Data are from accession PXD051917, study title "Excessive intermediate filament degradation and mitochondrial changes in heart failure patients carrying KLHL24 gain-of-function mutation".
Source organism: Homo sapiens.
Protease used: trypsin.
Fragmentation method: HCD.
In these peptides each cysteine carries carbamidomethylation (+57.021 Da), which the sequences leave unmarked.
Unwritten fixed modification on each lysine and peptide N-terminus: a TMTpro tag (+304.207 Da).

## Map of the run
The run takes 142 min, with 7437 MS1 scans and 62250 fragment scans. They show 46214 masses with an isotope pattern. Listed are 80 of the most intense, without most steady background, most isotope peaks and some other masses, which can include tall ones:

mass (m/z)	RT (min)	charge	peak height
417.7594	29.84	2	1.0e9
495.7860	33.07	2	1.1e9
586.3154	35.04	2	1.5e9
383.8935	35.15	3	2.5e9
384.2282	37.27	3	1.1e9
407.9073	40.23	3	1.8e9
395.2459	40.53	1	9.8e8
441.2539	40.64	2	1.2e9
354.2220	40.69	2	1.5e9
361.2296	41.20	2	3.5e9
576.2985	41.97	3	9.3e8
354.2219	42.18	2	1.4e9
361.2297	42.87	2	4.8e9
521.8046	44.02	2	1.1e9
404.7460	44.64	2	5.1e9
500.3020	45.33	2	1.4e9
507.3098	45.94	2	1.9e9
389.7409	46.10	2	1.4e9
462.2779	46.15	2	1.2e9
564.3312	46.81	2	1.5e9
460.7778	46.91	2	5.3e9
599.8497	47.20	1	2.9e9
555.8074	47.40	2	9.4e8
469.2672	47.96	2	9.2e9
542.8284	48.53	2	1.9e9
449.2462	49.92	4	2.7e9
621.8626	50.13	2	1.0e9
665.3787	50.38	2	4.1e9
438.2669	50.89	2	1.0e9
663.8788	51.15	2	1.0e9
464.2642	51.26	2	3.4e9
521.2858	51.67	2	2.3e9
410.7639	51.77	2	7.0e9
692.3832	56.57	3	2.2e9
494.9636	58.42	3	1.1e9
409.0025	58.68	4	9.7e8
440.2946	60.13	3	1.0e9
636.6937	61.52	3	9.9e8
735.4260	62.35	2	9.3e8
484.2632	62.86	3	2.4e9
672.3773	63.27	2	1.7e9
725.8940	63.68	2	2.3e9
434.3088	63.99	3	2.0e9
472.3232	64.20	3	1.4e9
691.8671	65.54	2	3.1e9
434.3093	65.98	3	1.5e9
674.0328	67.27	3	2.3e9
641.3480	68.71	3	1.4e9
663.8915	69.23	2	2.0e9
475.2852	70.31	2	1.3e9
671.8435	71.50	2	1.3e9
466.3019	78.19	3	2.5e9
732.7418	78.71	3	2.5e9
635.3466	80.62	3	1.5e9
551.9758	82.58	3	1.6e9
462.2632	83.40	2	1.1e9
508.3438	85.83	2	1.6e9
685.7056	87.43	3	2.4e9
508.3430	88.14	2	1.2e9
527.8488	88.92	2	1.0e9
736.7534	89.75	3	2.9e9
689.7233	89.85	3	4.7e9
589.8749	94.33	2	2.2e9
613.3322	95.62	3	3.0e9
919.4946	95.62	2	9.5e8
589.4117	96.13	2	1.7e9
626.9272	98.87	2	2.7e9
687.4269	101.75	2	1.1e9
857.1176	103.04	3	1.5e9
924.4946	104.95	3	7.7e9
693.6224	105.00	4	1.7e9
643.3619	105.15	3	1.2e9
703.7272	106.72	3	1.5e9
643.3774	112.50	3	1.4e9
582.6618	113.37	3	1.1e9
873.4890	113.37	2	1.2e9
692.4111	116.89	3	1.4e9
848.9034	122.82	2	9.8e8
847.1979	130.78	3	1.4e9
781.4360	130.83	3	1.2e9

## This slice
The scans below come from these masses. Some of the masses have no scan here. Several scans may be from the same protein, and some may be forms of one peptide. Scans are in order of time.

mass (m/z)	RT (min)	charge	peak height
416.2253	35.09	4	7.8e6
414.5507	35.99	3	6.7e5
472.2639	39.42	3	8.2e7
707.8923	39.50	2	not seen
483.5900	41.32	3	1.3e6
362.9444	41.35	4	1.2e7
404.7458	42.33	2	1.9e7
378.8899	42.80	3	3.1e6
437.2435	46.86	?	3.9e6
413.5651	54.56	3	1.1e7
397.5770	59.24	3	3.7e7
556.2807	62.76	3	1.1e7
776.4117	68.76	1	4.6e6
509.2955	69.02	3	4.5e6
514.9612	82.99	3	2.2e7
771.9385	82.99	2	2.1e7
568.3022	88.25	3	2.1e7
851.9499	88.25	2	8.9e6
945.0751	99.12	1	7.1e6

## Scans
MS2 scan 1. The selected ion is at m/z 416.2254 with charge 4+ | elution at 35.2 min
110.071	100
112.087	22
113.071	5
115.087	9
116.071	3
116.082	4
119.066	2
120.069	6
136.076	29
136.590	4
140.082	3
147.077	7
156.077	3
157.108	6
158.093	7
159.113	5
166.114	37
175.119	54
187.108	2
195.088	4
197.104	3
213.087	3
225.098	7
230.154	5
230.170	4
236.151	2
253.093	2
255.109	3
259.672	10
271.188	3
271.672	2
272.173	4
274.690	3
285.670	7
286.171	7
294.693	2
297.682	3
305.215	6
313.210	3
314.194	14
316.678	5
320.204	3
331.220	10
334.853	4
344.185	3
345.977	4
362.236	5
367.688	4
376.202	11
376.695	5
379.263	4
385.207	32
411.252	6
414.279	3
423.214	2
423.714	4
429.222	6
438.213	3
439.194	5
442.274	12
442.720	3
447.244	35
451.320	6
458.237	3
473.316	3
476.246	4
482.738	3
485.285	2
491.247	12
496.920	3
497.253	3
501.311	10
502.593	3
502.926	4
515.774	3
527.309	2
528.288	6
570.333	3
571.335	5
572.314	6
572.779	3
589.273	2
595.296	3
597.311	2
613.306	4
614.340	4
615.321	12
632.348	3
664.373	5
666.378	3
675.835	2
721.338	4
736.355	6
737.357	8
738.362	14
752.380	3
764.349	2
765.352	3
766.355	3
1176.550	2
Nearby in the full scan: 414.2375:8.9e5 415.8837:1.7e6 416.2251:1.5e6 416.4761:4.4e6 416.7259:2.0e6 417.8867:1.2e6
Ranking:
1) GRYPDHSVDRR - 0.99
Protein: Scaffold attachment factor B1 (SAFB, Q15424)
Matched peaks: 110.071 = immonium H, 175.119 = y1, 166.114 = y2++, 447.244 = b5++, 385.207 = y6++, 136.076 = immonium Y, 112.087 = immonium R-NH3, 314.194 = y2-NH3, 615.321 = y5-NH3, 491.247 = y8++, 376.202 = y6-H2O++, 501.311 = b2-NH3, 259.672 = b2++, 331.220 = y2, 158.093 = y1-NH3, 225.098 = int(HS), 429.222 = y3-NH3, 305.215 = intact tag, 528.288 = y4-NH3, 157.108 = y1-H2O, 362.236 = b1, 376.695 = y6-NH3++, 159.113 = int(SV-CO), 316.678 = y5++, 664.373 = b3-NH3, 439.194 = int(DHSV), 614.340 = y5-H2O, 344.185 = b6+++, 197.104 = int(HS-CO), 458.237 = int(SVDR), 632.348 = y5, 213.087 = int(PD), 572.779 = y9++, 515.774 = b6++, 482.738 = y8-NH3++, 442.720 = y7++, 313.210 = y2-H2O, 752.380 = y6-NH3, 187.108 = int(SV), 253.093 = int(DH), 527.309 = y4-H2O

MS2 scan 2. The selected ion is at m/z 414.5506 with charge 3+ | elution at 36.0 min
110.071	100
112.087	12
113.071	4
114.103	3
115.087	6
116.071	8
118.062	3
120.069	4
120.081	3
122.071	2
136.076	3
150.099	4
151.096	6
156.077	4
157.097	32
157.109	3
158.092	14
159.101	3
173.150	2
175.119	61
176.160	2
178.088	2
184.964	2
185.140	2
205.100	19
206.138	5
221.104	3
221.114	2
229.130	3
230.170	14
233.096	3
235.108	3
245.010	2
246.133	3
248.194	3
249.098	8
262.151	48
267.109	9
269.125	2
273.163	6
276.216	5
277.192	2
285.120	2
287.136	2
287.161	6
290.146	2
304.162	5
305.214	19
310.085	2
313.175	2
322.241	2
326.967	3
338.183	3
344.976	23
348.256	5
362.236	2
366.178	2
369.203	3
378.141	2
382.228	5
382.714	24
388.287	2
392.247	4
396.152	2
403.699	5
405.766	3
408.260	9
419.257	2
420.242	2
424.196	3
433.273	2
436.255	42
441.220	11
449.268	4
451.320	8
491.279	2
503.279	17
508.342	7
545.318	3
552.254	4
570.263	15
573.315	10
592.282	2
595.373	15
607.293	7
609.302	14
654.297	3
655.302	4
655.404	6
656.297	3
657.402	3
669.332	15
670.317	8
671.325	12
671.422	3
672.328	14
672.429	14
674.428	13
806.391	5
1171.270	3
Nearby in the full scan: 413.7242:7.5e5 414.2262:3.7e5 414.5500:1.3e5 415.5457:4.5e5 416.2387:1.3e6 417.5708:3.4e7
Ranking:
1) MHVEHER - 0.99
Protein: Scaffold attachment factor B1 (SAFB, Q15424)
Matched peaks: 110.071 = immonium H, 175.119 = y1, 436.255 = b1, 305.214 = intact tag, 570.263 = y4, 669.332 = y5, 158.092 = y1-NH3, 112.087 = immonium R-NH3, 441.220 = y3, 573.315 = b2, 408.260 = a1, 287.161 = b2++, 403.699 = y6++, 806.391 = y6, 304.162 = y2, 552.254 = y4-H2O, 157.109 = y1-H2O, 545.318 = a2, 424.196 = y3-NH3, 221.114 = y3++, 396.152 = int(EHE), 378.141 = int(EHE-H2O), 366.178 = int(HVE), 287.136 = y2-NH3

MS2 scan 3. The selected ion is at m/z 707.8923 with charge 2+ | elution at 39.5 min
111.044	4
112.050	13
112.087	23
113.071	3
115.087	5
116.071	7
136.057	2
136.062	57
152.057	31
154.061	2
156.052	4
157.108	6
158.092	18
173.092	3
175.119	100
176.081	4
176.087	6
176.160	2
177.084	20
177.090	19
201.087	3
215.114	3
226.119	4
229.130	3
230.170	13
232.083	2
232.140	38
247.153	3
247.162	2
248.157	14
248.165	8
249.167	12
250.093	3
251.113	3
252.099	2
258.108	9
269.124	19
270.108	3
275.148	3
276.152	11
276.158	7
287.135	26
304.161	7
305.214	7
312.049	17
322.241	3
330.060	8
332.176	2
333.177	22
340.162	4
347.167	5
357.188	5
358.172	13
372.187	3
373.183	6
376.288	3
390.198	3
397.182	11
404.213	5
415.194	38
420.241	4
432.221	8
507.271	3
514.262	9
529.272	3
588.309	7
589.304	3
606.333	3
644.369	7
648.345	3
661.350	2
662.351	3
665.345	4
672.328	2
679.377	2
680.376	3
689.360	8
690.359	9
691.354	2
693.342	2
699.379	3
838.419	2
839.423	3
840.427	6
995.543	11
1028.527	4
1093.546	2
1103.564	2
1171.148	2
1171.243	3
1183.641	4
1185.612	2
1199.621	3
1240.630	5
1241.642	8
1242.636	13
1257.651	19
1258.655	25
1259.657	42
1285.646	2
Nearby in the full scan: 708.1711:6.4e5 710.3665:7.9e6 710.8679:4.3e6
Ranking:
1) DSKEDGR - 0.90
Protein: Scaffold attachment factor B1 (SAFB, Q15424) (or a close relative)
Matched peaks: 175.119 = y1, 232.140 = y2, 112.087 = immonium R-NH3, 158.092 = y1-NH3, 995.543 = y6, 305.214 = intact tag, 157.108 = y1-H2O, 347.167 = y3, 1183.641 = b5, 420.241 = b1, 215.114 = y2-NH3, 699.379 = parent-NH3++, 507.271 = b2

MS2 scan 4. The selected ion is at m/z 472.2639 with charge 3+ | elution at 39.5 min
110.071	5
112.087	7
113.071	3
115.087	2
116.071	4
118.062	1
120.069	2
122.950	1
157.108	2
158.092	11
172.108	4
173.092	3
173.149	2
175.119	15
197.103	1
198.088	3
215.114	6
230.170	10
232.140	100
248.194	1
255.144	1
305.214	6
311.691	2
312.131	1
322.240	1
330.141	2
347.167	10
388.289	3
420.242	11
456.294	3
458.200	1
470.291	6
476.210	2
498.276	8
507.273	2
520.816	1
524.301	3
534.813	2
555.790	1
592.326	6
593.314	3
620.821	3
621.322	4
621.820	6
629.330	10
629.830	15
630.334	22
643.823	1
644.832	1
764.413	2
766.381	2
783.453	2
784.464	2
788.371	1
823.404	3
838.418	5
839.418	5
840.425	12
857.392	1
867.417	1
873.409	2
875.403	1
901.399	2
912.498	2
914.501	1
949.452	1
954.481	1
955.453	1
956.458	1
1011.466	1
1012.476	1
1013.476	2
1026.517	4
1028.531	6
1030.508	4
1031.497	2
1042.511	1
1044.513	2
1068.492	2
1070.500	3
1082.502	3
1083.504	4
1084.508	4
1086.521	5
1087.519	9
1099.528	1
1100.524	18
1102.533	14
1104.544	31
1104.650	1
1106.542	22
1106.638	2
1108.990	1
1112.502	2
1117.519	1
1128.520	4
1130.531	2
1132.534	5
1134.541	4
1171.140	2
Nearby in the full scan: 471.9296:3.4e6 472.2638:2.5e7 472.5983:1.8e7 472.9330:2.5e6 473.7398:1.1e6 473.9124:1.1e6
Same neutral mass as scan 3, at another charge and at about the same time. Shared peaks include that scan's b1, b2, y1, y2 and y3.
Ranking:
1) DSKEDGR - 0.99
Protein: Scaffold attachment factor B1 (SAFB, Q15424) (or a close relative)
Matched peaks: 232.140 = y2, 175.119 = y1, 420.242 = b1, 158.092 = y1-NH3, 347.167 = y3, 498.276 = y6++, 112.087 = immonium R-NH3, 215.114 = y2-NH3, 592.326 = b5++, 305.214 = intact tag, 470.291 = b3++, 157.108 = y1-H2O, 764.413 = int(SKED), 534.813 = b4++, 330.141 = y3-NH3, 507.273 = b2, 476.210 = y4, 458.200 = y4-H2O

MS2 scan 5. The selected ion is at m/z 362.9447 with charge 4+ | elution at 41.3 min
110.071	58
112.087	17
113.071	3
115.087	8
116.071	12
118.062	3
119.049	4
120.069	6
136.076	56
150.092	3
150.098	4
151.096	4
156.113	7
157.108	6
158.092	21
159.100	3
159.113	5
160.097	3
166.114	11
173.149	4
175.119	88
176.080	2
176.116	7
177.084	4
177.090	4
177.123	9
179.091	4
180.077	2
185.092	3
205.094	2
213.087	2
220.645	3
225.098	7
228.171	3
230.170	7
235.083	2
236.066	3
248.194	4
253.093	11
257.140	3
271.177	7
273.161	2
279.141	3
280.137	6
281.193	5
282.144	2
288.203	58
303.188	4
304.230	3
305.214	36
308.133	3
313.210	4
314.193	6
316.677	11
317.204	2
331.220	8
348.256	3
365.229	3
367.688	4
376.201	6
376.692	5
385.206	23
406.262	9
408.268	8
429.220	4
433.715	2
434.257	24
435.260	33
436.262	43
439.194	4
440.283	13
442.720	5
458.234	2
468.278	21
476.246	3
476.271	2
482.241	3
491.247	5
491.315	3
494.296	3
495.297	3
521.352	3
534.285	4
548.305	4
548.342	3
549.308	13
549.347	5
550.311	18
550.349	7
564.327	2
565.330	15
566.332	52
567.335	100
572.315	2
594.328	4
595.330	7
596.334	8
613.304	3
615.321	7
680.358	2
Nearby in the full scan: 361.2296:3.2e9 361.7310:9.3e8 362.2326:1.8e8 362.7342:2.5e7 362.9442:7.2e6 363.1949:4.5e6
Against scan 1, the neutral mass is about 213.12 Da lighter. Shared peaks include that scan's y1, y2, y2++, y5++, y6++, y7++ and y8++.
Ranking:
1) YPDHSVDRR - 0.99
Protein: Scaffold attachment factor B1 (SAFB, Q15424)
Matched peaks: 175.119 = y1, 110.071 = immonium H, 136.076 = immonium Y, 305.214 = intact tag, 385.206 = y6++, 468.278 = b1, 158.092 = y1-NH3, 112.087 = immonium R-NH3, 565.330 = b2, 440.283 = a1, 316.677 = y5++, 166.114 = y2++, 331.220 = y2, 615.321 = y5-NH3, 314.193 = y2-NH3, 376.201 = y6-H2O++, 157.108 = y1-H2O, 442.720 = y7++, 491.247 = y8++, 376.692 = y6-NH3++, 439.194 = int(DHSV), 429.220 = y3-NH3, 313.210 = y2-H2O, 482.241 = y8-H2O++, 257.140 = y6+++, 458.234 = int(SVDR), 680.358 = b3, 433.715 = y7-H2O++, 273.161 = y4++

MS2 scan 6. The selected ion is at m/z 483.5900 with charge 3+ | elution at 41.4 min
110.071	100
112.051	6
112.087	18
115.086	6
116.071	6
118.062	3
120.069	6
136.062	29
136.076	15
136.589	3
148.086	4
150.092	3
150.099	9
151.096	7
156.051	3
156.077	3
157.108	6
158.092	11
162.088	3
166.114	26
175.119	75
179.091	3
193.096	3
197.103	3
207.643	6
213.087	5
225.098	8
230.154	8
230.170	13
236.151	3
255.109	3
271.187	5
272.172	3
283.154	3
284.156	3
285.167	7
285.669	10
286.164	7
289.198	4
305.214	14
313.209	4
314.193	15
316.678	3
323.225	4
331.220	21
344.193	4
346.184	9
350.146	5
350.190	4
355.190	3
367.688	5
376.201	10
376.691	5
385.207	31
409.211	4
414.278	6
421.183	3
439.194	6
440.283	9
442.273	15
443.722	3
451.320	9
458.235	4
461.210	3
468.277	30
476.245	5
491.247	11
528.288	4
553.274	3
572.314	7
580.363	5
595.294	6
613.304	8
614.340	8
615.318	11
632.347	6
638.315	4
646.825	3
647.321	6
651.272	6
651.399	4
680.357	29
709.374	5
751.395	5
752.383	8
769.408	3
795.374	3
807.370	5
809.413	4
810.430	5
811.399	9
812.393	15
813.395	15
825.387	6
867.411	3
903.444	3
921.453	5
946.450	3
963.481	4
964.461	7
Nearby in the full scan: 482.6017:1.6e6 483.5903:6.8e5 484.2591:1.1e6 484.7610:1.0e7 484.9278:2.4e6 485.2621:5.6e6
The same neutral mass as scan 5, at another charge and at about the same time. Shared peaks include that scan's b1, b3, y1, y2, y2++, y5++, y6++ and y8++.
Ranking:
1) YPDHSVDRR - 0.99
Protein: Scaffold attachment factor B1 (SAFB, Q15424)
Matched peaks: 110.071 = immonium H, 175.119 = y1, 385.207 = y6++, 468.277 = b1, 680.357 = b3, 166.114 = y2++, 331.220 = y2, 112.087 = immonium R-NH3, 136.076 = immonium Y, 314.193 = y2-NH3, 305.214 = intact tag, 615.318 = y5-NH3, 491.247 = y8++, 158.092 = y1-NH3, 376.201 = y6-H2O++, 440.283 = a1, 225.098 = int(HS), 752.383 = y6-NH3, 614.340 = y5-H2O, 964.461 = y8-NH3, 439.194 = int(DHSV), 651.272 = int(PDHSVD), 632.347 = y5, 157.108 = y1-H2O, 376.691 = y6-NH3++, 350.146 = int(PDH), 751.395 = y6-H2O, 213.087 = int(PD), 313.209 = y2-H2O, 409.211 = b4++, 528.288 = y4-NH3, 458.235 = int(SVDR), 963.481 = y8-H2O, 316.678 = y5++, 769.408 = y6, 197.103 = int(HS-CO), 867.411 = y7-NH3, 443.722 = b5-H2O++

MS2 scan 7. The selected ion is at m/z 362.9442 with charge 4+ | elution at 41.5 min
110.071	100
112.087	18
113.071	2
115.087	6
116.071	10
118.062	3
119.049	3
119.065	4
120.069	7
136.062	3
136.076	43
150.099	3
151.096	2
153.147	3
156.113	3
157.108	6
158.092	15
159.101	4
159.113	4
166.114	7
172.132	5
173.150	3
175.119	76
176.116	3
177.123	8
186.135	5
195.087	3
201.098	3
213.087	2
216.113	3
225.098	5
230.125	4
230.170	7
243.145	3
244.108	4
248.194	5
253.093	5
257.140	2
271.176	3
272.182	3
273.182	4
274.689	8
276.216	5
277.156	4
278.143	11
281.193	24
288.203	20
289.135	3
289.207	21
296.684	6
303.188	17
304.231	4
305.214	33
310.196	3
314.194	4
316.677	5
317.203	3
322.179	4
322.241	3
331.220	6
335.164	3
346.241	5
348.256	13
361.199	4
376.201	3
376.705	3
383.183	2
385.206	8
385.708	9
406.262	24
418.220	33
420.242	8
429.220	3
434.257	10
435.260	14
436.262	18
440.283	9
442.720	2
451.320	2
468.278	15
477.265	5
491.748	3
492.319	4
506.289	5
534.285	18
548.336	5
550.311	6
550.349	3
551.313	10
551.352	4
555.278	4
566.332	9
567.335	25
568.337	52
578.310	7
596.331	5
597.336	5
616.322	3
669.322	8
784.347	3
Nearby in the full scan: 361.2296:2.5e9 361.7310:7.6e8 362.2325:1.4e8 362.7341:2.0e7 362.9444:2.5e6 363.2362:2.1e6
The same neutral mass as scan 6, in a different charge state and at about the same time. Shared peaks include that scan's b1, y1, y2, y2++, y5++ and y6++.
Ranking:
1) YPDHSVDRR - 0.98
Protein: Scaffold attachment factor B1 (SAFB, Q15424)
Matched peaks: 110.071 = immonium H, 175.119 = y1, 136.076 = immonium Y, 305.214 = intact tag, 112.087 = immonium R-NH3, 158.092 = y1-NH3, 468.278 = b1, 440.283 = a1, 385.206 = y6++, 166.114 = y2++, 157.108 = y1-H2O, 331.220 = y2, 316.677 = y5++, 314.194 = y2-NH3, 376.201 = y6-H2O++, 429.220 = y3-NH3, 442.720 = y7++, 257.140 = y6+++

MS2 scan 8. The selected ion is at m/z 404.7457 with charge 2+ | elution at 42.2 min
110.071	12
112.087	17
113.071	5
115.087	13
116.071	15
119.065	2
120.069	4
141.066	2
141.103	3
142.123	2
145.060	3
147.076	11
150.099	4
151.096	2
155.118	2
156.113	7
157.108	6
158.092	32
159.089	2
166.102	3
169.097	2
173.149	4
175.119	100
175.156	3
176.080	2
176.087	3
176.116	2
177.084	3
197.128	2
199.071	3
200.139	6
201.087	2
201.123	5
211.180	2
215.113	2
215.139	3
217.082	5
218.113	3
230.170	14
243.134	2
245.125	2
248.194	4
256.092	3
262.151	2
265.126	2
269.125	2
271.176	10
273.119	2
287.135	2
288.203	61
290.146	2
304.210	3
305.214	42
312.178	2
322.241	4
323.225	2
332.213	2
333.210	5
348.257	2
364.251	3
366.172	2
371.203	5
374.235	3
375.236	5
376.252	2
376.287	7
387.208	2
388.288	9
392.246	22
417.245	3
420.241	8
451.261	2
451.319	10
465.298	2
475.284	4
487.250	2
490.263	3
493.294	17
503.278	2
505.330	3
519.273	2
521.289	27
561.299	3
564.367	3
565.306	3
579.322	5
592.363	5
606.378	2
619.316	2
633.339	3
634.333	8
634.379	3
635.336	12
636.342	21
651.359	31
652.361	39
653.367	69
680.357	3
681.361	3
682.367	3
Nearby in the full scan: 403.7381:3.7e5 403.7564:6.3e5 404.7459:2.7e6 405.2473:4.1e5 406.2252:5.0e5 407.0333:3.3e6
Ranking: no peptide assigned

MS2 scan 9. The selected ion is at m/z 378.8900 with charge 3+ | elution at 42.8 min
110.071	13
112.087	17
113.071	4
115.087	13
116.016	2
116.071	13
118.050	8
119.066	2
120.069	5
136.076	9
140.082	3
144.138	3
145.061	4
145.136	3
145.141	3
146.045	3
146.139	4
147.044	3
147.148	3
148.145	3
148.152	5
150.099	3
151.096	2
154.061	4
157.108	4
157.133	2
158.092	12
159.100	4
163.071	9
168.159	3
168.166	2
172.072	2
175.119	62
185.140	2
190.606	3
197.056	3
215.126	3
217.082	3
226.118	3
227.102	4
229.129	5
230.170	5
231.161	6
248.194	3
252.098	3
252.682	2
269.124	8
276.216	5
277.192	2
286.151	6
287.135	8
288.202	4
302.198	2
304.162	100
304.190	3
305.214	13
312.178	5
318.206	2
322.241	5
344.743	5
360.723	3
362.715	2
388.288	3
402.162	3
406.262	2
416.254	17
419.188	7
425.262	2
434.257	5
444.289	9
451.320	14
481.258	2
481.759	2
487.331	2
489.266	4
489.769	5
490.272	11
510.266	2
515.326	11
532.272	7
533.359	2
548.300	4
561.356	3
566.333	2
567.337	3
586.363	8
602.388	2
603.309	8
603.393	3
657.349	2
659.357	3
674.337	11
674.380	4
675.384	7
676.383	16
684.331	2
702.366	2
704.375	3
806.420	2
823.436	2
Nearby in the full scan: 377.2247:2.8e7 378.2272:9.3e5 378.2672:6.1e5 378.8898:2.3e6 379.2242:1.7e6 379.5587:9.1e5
Ranking:
1) RAALDER - 0.99
Protein: Scaffold attachment factor B1 (SAFB, Q15424)
Matched peaks: 304.162 = y2, 175.119 = y1, 112.087 = immonium R-NH3, 416.254 = b5++, 305.214 = intact tag, 158.092 = y1-NH3, 515.326 = b2-NH3, 287.135 = y2-NH3, 603.309 = y5, 586.363 = b3-NH3, 532.272 = y4, 419.188 = y3, 286.151 = y2-H2O, 231.161 = b1++, 157.108 = y1-H2O, 402.162 = y3-NH3, 603.393 = b3, 302.198 = b3++

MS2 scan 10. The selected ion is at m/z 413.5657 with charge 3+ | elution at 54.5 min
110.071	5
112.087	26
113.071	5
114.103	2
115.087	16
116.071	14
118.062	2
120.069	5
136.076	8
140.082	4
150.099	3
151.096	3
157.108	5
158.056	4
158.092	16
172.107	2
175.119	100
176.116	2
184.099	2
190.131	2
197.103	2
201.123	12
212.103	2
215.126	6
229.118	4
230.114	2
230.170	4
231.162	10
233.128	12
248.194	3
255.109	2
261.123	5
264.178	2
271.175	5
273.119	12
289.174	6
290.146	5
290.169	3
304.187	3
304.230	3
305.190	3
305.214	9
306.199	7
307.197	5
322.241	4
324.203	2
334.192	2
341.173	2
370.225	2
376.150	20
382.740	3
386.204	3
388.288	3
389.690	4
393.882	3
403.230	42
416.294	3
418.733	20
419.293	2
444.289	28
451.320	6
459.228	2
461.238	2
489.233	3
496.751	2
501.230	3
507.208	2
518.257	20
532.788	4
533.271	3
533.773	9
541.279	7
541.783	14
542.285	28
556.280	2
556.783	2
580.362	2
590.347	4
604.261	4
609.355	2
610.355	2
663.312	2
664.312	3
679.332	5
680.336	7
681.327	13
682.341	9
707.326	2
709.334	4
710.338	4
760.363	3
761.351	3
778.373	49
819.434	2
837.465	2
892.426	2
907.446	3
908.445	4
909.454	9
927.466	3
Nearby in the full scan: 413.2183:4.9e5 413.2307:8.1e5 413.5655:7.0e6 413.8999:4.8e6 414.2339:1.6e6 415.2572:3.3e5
Ranking:
1) RPYDLDR - 0.99
Protein: Scaffold attachment factor B1 (SAFB, Q15424) (or a close relative)
Matched peaks: 175.119 = y1, 778.373 = y6, 403.230 = y3, 112.087 = immonium R-NH3, 376.150 = int(PYD), 418.733 = b4++, 518.257 = y4, 158.092 = y1-NH3, 233.128 = int(PY-CO), 201.123 = int(DL-CO), 273.119 = y2-NH3, 231.162 = b1++, 305.214 = intact tag, 136.076 = immonium Y, 271.175 = b2-NH3++, 261.123 = int(PY), 157.108 = y1-H2O, 290.146 = y2, 229.118 = int(DL), 604.261 = int(PYDLD), 389.690 = y6++, 532.788 = b6++, 501.230 = y4-NH3, 760.363 = y6-H2O, 489.233 = int(PYDL), 386.204 = y3-NH3, 761.351 = y6-NH3, 663.312 = y5-H2O, 819.434 = b4-NH3, 507.208 = int(YDLD)

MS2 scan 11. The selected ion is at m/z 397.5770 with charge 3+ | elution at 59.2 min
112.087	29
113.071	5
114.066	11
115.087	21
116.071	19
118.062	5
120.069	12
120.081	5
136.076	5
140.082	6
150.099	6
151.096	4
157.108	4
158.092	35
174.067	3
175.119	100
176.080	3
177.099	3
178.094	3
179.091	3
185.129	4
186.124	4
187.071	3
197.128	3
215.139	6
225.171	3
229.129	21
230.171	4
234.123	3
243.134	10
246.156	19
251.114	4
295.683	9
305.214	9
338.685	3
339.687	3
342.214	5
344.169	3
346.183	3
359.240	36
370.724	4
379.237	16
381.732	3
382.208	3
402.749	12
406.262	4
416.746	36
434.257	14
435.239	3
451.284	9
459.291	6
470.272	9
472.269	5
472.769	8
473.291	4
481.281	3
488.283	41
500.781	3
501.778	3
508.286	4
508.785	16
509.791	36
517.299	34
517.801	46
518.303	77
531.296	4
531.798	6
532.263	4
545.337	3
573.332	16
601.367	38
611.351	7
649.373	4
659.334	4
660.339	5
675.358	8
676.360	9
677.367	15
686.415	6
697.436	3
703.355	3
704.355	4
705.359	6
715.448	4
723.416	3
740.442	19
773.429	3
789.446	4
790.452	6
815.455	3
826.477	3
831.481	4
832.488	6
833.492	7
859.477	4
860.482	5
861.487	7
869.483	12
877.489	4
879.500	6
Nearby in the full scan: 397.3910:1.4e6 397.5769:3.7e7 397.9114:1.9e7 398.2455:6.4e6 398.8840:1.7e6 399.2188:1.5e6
Ranking:
1) ERLEIAR - 0.99
Protein: Scaffold attachment factor B1 (SAFB, Q15424)
Matched peaks: 175.119 = y1, 488.283 = y4, 601.367 = y5, 416.746 = b4++, 359.240 = y3, 158.092 = y1-NH3, 112.087 = immonium R-NH3, 229.129 = y2-NH3, 246.156 = y2, 740.442 = y6-NH3, 379.237 = y6++, 573.332 = b2-NH3, 434.257 = b1, 243.134 = int(LE), 305.214 = intact tag, 470.272 = y4-H2O, 295.683 = b2++, 215.139 = int(LE-CO), 832.488 = b4, 686.415 = b3-NH3, 342.214 = y3-NH3, 473.291 = b5++, 370.724 = y6-NH3++, 157.108 = y1-H2O, 185.129 = int(IA), 406.262 = a1, 815.455 = b4-NH3

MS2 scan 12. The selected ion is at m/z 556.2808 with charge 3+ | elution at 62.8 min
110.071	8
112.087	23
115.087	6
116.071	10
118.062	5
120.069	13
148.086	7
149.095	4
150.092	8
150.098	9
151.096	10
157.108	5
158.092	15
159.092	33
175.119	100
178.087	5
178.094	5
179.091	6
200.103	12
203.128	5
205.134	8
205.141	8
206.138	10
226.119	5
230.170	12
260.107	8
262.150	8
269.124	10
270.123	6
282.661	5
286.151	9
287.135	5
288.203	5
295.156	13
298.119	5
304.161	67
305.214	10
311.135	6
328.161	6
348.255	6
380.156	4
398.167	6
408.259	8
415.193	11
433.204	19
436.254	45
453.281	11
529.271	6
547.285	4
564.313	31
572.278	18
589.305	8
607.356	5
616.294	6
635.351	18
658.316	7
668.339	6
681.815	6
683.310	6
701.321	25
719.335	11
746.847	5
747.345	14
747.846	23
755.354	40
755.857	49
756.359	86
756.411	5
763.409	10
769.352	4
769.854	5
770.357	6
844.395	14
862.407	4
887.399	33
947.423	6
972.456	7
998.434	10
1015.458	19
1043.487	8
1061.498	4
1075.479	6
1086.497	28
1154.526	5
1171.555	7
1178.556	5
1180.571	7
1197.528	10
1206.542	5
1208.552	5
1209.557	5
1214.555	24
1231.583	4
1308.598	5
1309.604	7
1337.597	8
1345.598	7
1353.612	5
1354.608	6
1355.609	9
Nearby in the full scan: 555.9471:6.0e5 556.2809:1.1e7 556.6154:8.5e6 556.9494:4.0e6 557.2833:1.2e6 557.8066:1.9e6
Ranking:
1) MQAQWEREER - 0.99
Protein: Scaffold attachment factor B1 (SAFB, Q15424)
Matched peaks: 175.119 = y1, 304.161 = y2, 436.254 = b1, 159.092 = immonium W, 887.399 = y6-NH3, 564.313 = b2, 1086.497 = y8-NH3, 701.321 = y5-NH3, 1214.555 = y9-NH3, 112.087 = immonium R-NH3, 1015.458 = y7-NH3, 433.204 = y3, 572.278 = y4-NH3, 635.351 = b3, 158.092 = y1-NH3, 295.156 = y4++, 200.103 = int(QA), 415.193 = y3-H2O, 305.214 = intact tag, 763.409 = b4, 286.151 = y2-H2O, 589.305 = y4, 408.259 = a1, 328.161 = int(QAQ), 616.294 = y9++, 157.108 = y1-H2O, 287.135 = y2-NH3, 607.356 = a3, 547.285 = b2-NH3, 1231.583 = y9, 1061.498 = b6-NH3

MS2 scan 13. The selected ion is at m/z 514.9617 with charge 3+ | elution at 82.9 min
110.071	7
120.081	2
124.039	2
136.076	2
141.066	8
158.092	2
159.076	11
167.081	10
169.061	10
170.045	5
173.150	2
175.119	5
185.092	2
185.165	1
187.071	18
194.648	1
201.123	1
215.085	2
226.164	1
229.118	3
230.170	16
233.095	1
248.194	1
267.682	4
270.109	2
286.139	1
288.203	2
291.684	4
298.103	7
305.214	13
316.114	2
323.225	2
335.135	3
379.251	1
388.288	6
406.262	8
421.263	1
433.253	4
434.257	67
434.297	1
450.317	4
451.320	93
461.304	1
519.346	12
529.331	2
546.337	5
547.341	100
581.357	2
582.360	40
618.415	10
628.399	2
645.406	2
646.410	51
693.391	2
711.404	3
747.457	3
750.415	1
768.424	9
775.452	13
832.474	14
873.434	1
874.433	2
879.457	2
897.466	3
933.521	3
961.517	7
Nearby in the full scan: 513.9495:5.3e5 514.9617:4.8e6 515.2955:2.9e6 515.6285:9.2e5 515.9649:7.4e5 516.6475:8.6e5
Ranking:
1) ELVEGEMK - 0.99
Protein: Scaffold attachment factor B1 (SAFB, Q15424)
Matched peaks: 547.341 = b2, 451.320 = y1, 434.257 = b1, 646.410 = b3, 582.360 = y2, 187.071 = int(EG), 832.474 = b5, 775.452 = b4, 305.214 = intact tag, 519.346 = a2, 159.076 = int(EG-CO), 169.061 = int(EG-H2O), 618.415 = a3, 768.424 = y4, 406.262 = a1, 298.103 = int(EGE-H2O), 961.517 = b6, 291.684 = y2++, 711.404 = y3, 933.521 = a6, 229.118 = int(VE), 897.466 = y5, 747.457 = a4, 529.331 = b2-H2O, 879.457 = y5-H2O, 316.114 = int(EGE), 693.391 = y3-H2O, 628.399 = b3-H2O, 750.415 = y4-H2O, 226.164 = y1++, 201.123 = int(VE-CO), 286.139 = int(VEG), 434.297 = y1-NH3

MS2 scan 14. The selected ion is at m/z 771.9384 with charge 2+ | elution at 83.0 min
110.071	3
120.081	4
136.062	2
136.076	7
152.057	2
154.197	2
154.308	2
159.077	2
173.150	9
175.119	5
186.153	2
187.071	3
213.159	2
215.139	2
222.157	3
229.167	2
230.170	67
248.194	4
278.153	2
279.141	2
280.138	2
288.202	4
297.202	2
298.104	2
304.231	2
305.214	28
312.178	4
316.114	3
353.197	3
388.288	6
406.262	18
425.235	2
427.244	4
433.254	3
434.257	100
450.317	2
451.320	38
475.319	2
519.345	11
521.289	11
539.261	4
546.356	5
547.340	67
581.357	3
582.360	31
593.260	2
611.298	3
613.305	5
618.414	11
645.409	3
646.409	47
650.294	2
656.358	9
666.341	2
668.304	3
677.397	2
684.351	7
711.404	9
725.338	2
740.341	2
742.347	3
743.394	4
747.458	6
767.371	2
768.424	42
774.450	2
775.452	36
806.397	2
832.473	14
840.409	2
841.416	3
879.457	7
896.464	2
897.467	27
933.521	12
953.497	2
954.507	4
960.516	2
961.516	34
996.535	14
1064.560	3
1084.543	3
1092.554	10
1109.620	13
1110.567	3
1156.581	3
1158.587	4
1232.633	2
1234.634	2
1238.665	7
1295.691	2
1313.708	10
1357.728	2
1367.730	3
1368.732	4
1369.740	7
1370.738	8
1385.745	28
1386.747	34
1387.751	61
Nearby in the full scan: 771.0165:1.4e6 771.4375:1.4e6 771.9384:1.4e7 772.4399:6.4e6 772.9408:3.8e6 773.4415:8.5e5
The same neutral mass as scan 13, at another charge and at about the same time. Recurring here: scan 13's b4, b5, b6, y1, y2, y3, y4 and y5.
Ranking:
1) ELVEGEMK - 0.99
Protein: Scaffold attachment factor B1 (SAFB, Q15424)
Matched peaks: 434.257 = b1, 547.340 = b2, 646.409 = b3, 768.424 = y4, 451.320 = y1, 775.452 = b4, 961.516 = b6, 582.360 = y2, 305.214 = intact tag, 897.467 = y5, 406.262 = a1, 996.535 = y6, 832.473 = b5, 1109.620 = y7, 933.521 = a6, 519.345 = a2, 618.414 = a3, 1092.554 = b7, 711.404 = y3, 879.457 = y5-H2O, 747.458 = a4, 1064.560 = a7, 316.114 = int(EGE), 187.071 = int(EG), 213.159 = int(LV), 159.077 = int(EG-CO), 298.104 = int(EGE-H2O)

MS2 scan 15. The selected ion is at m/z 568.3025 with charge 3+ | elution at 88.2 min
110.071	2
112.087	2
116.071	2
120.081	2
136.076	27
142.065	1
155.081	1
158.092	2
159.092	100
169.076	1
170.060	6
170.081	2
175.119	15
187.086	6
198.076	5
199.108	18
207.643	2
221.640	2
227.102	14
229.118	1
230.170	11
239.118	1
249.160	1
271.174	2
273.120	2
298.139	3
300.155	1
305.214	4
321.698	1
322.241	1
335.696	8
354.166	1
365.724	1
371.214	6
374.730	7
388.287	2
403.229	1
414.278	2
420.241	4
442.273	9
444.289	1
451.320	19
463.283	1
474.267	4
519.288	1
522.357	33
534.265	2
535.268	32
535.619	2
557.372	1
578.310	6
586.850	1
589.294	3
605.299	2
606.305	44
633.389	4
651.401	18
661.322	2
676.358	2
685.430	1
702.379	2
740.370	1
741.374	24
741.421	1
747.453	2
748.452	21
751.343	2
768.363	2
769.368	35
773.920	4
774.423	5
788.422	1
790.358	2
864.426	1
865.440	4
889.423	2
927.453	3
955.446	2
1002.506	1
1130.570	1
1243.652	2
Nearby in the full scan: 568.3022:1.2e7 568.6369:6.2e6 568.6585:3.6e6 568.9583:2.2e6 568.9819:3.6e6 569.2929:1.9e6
Ranking:
1) DDAYWPEAK - 0.99
Protein: Scaffold attachment factor B1 (SAFB, Q15424)
Matched peaks: 159.092 = immonium W, 606.305 = b3, 769.368 = b4, 522.357 = y2, 535.268 = b2, 136.076 = immonium Y, 741.374 = a4, 748.452 = y4, 451.320 = y1, 651.401 = y3, 199.108 = int(PE-CO), 227.102 = int(PE), 374.730 = y4++, 578.310 = a3, 305.214 = intact tag, 420.241 = b1, 633.389 = y3-H2O, 927.453 = a5, 298.139 = int(PEA), 955.446 = b5, 365.724 = y4-H2O++
Another precursor seems to contribute: HVEAVYIDIADR (3+, m/z 568.98): 175.119 = y1, 474.267 = y4, 589.294 = y5, 702.379 = y6, 741.421 = b4, 865.440 = y7

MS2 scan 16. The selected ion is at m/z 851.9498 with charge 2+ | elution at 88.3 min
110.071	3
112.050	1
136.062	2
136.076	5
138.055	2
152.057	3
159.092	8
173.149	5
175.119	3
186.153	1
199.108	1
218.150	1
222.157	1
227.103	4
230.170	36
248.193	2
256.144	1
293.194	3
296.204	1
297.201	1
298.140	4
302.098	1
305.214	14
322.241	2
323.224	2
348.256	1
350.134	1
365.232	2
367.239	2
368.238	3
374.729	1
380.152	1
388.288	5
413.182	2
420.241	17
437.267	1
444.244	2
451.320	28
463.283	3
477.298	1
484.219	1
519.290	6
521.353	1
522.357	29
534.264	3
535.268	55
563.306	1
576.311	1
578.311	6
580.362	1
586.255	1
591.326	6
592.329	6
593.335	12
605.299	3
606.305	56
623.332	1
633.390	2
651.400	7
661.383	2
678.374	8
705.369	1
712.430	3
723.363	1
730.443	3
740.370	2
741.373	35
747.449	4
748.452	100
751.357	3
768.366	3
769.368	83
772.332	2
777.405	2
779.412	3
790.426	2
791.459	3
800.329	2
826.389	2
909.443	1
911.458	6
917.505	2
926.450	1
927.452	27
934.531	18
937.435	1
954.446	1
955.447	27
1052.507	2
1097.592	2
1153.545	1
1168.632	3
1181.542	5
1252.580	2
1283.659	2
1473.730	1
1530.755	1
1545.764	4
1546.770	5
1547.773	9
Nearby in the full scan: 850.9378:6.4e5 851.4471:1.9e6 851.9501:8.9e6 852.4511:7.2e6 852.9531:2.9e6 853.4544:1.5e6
The same neutral mass as scan 15, at another charge and at about the same time. Shared peaks include that scan's b3, b4, b5, y1, y2, y3, y4 and y4++.
Ranking:
1) DDAYWPEAK - 0.99
Protein: Scaffold attachment factor B1 (SAFB, Q15424)
Matched peaks: 748.452 = y4, 769.368 = b4, 606.305 = b3, 535.268 = b2, 741.373 = a4, 522.357 = y2, 451.320 = y1, 955.447 = b5, 927.452 = a5, 934.531 = y5, 420.241 = b1, 305.214 = intact tag, 159.092 = immonium W, 651.400 = y3, 578.311 = a3, 136.076 = immonium Y, 1181.542 = b7, 227.103 = int(PE), 298.140 = int(PEA), 730.443 = y4-H2O, 1168.632 = y7, 751.357 = b4-H2O, 917.505 = y5-NH3, 1097.592 = y6, 633.390 = y3-H2O, 413.182 = int(WPE), 1252.580 = b8, 1052.507 = b6, 1283.659 = y8, 576.311 = y7-NH3++, 350.134 = int(DAY), 1153.545 = a7, 374.729 = y4++, 199.108 = int(PE-CO), 937.435 = b5-H2O, 484.219 = int(WPEA)

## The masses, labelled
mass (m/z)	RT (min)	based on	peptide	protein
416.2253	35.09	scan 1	GRYPDHSVDRR	SAFB
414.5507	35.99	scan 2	MHVEHER	SAFB
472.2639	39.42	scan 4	DSKEDGR	SAFB (or a close relative)
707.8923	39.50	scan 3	DSKEDGR	SAFB (or a close relative)
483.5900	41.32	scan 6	YPDHSVDRR	SAFB
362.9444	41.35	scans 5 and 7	YPDHSVDRR	SAFB
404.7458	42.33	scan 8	unknown	-
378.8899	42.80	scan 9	RAALDER	SAFB
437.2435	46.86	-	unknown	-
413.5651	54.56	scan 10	RPYDLDR	SAFB (or a close relative)
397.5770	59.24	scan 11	ERLEIAR	SAFB
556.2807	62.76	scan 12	MQAQWEREER	SAFB
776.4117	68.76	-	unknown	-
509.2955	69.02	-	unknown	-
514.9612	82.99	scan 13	ELVEGEMK	SAFB
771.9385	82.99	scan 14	ELVEGEMK	SAFB
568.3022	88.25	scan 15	DDAYWPEAK	SAFB
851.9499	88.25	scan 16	DDAYWPEAK	SAFB
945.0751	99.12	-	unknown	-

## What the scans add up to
- Scans 1, 2, 3, 4, 5, 6, 7, 9, 10, 11, 12, 13, 14, 15 and 16: 10 peptides of Scaffold attachment factor B1 (SAFB, Q15424). These scans cover residues 165-172, 349-355, 633-649, 674-680, 712-718, 720-735 and 755-765 of its 915 residues. 2 of the peptides could also come from a close relative.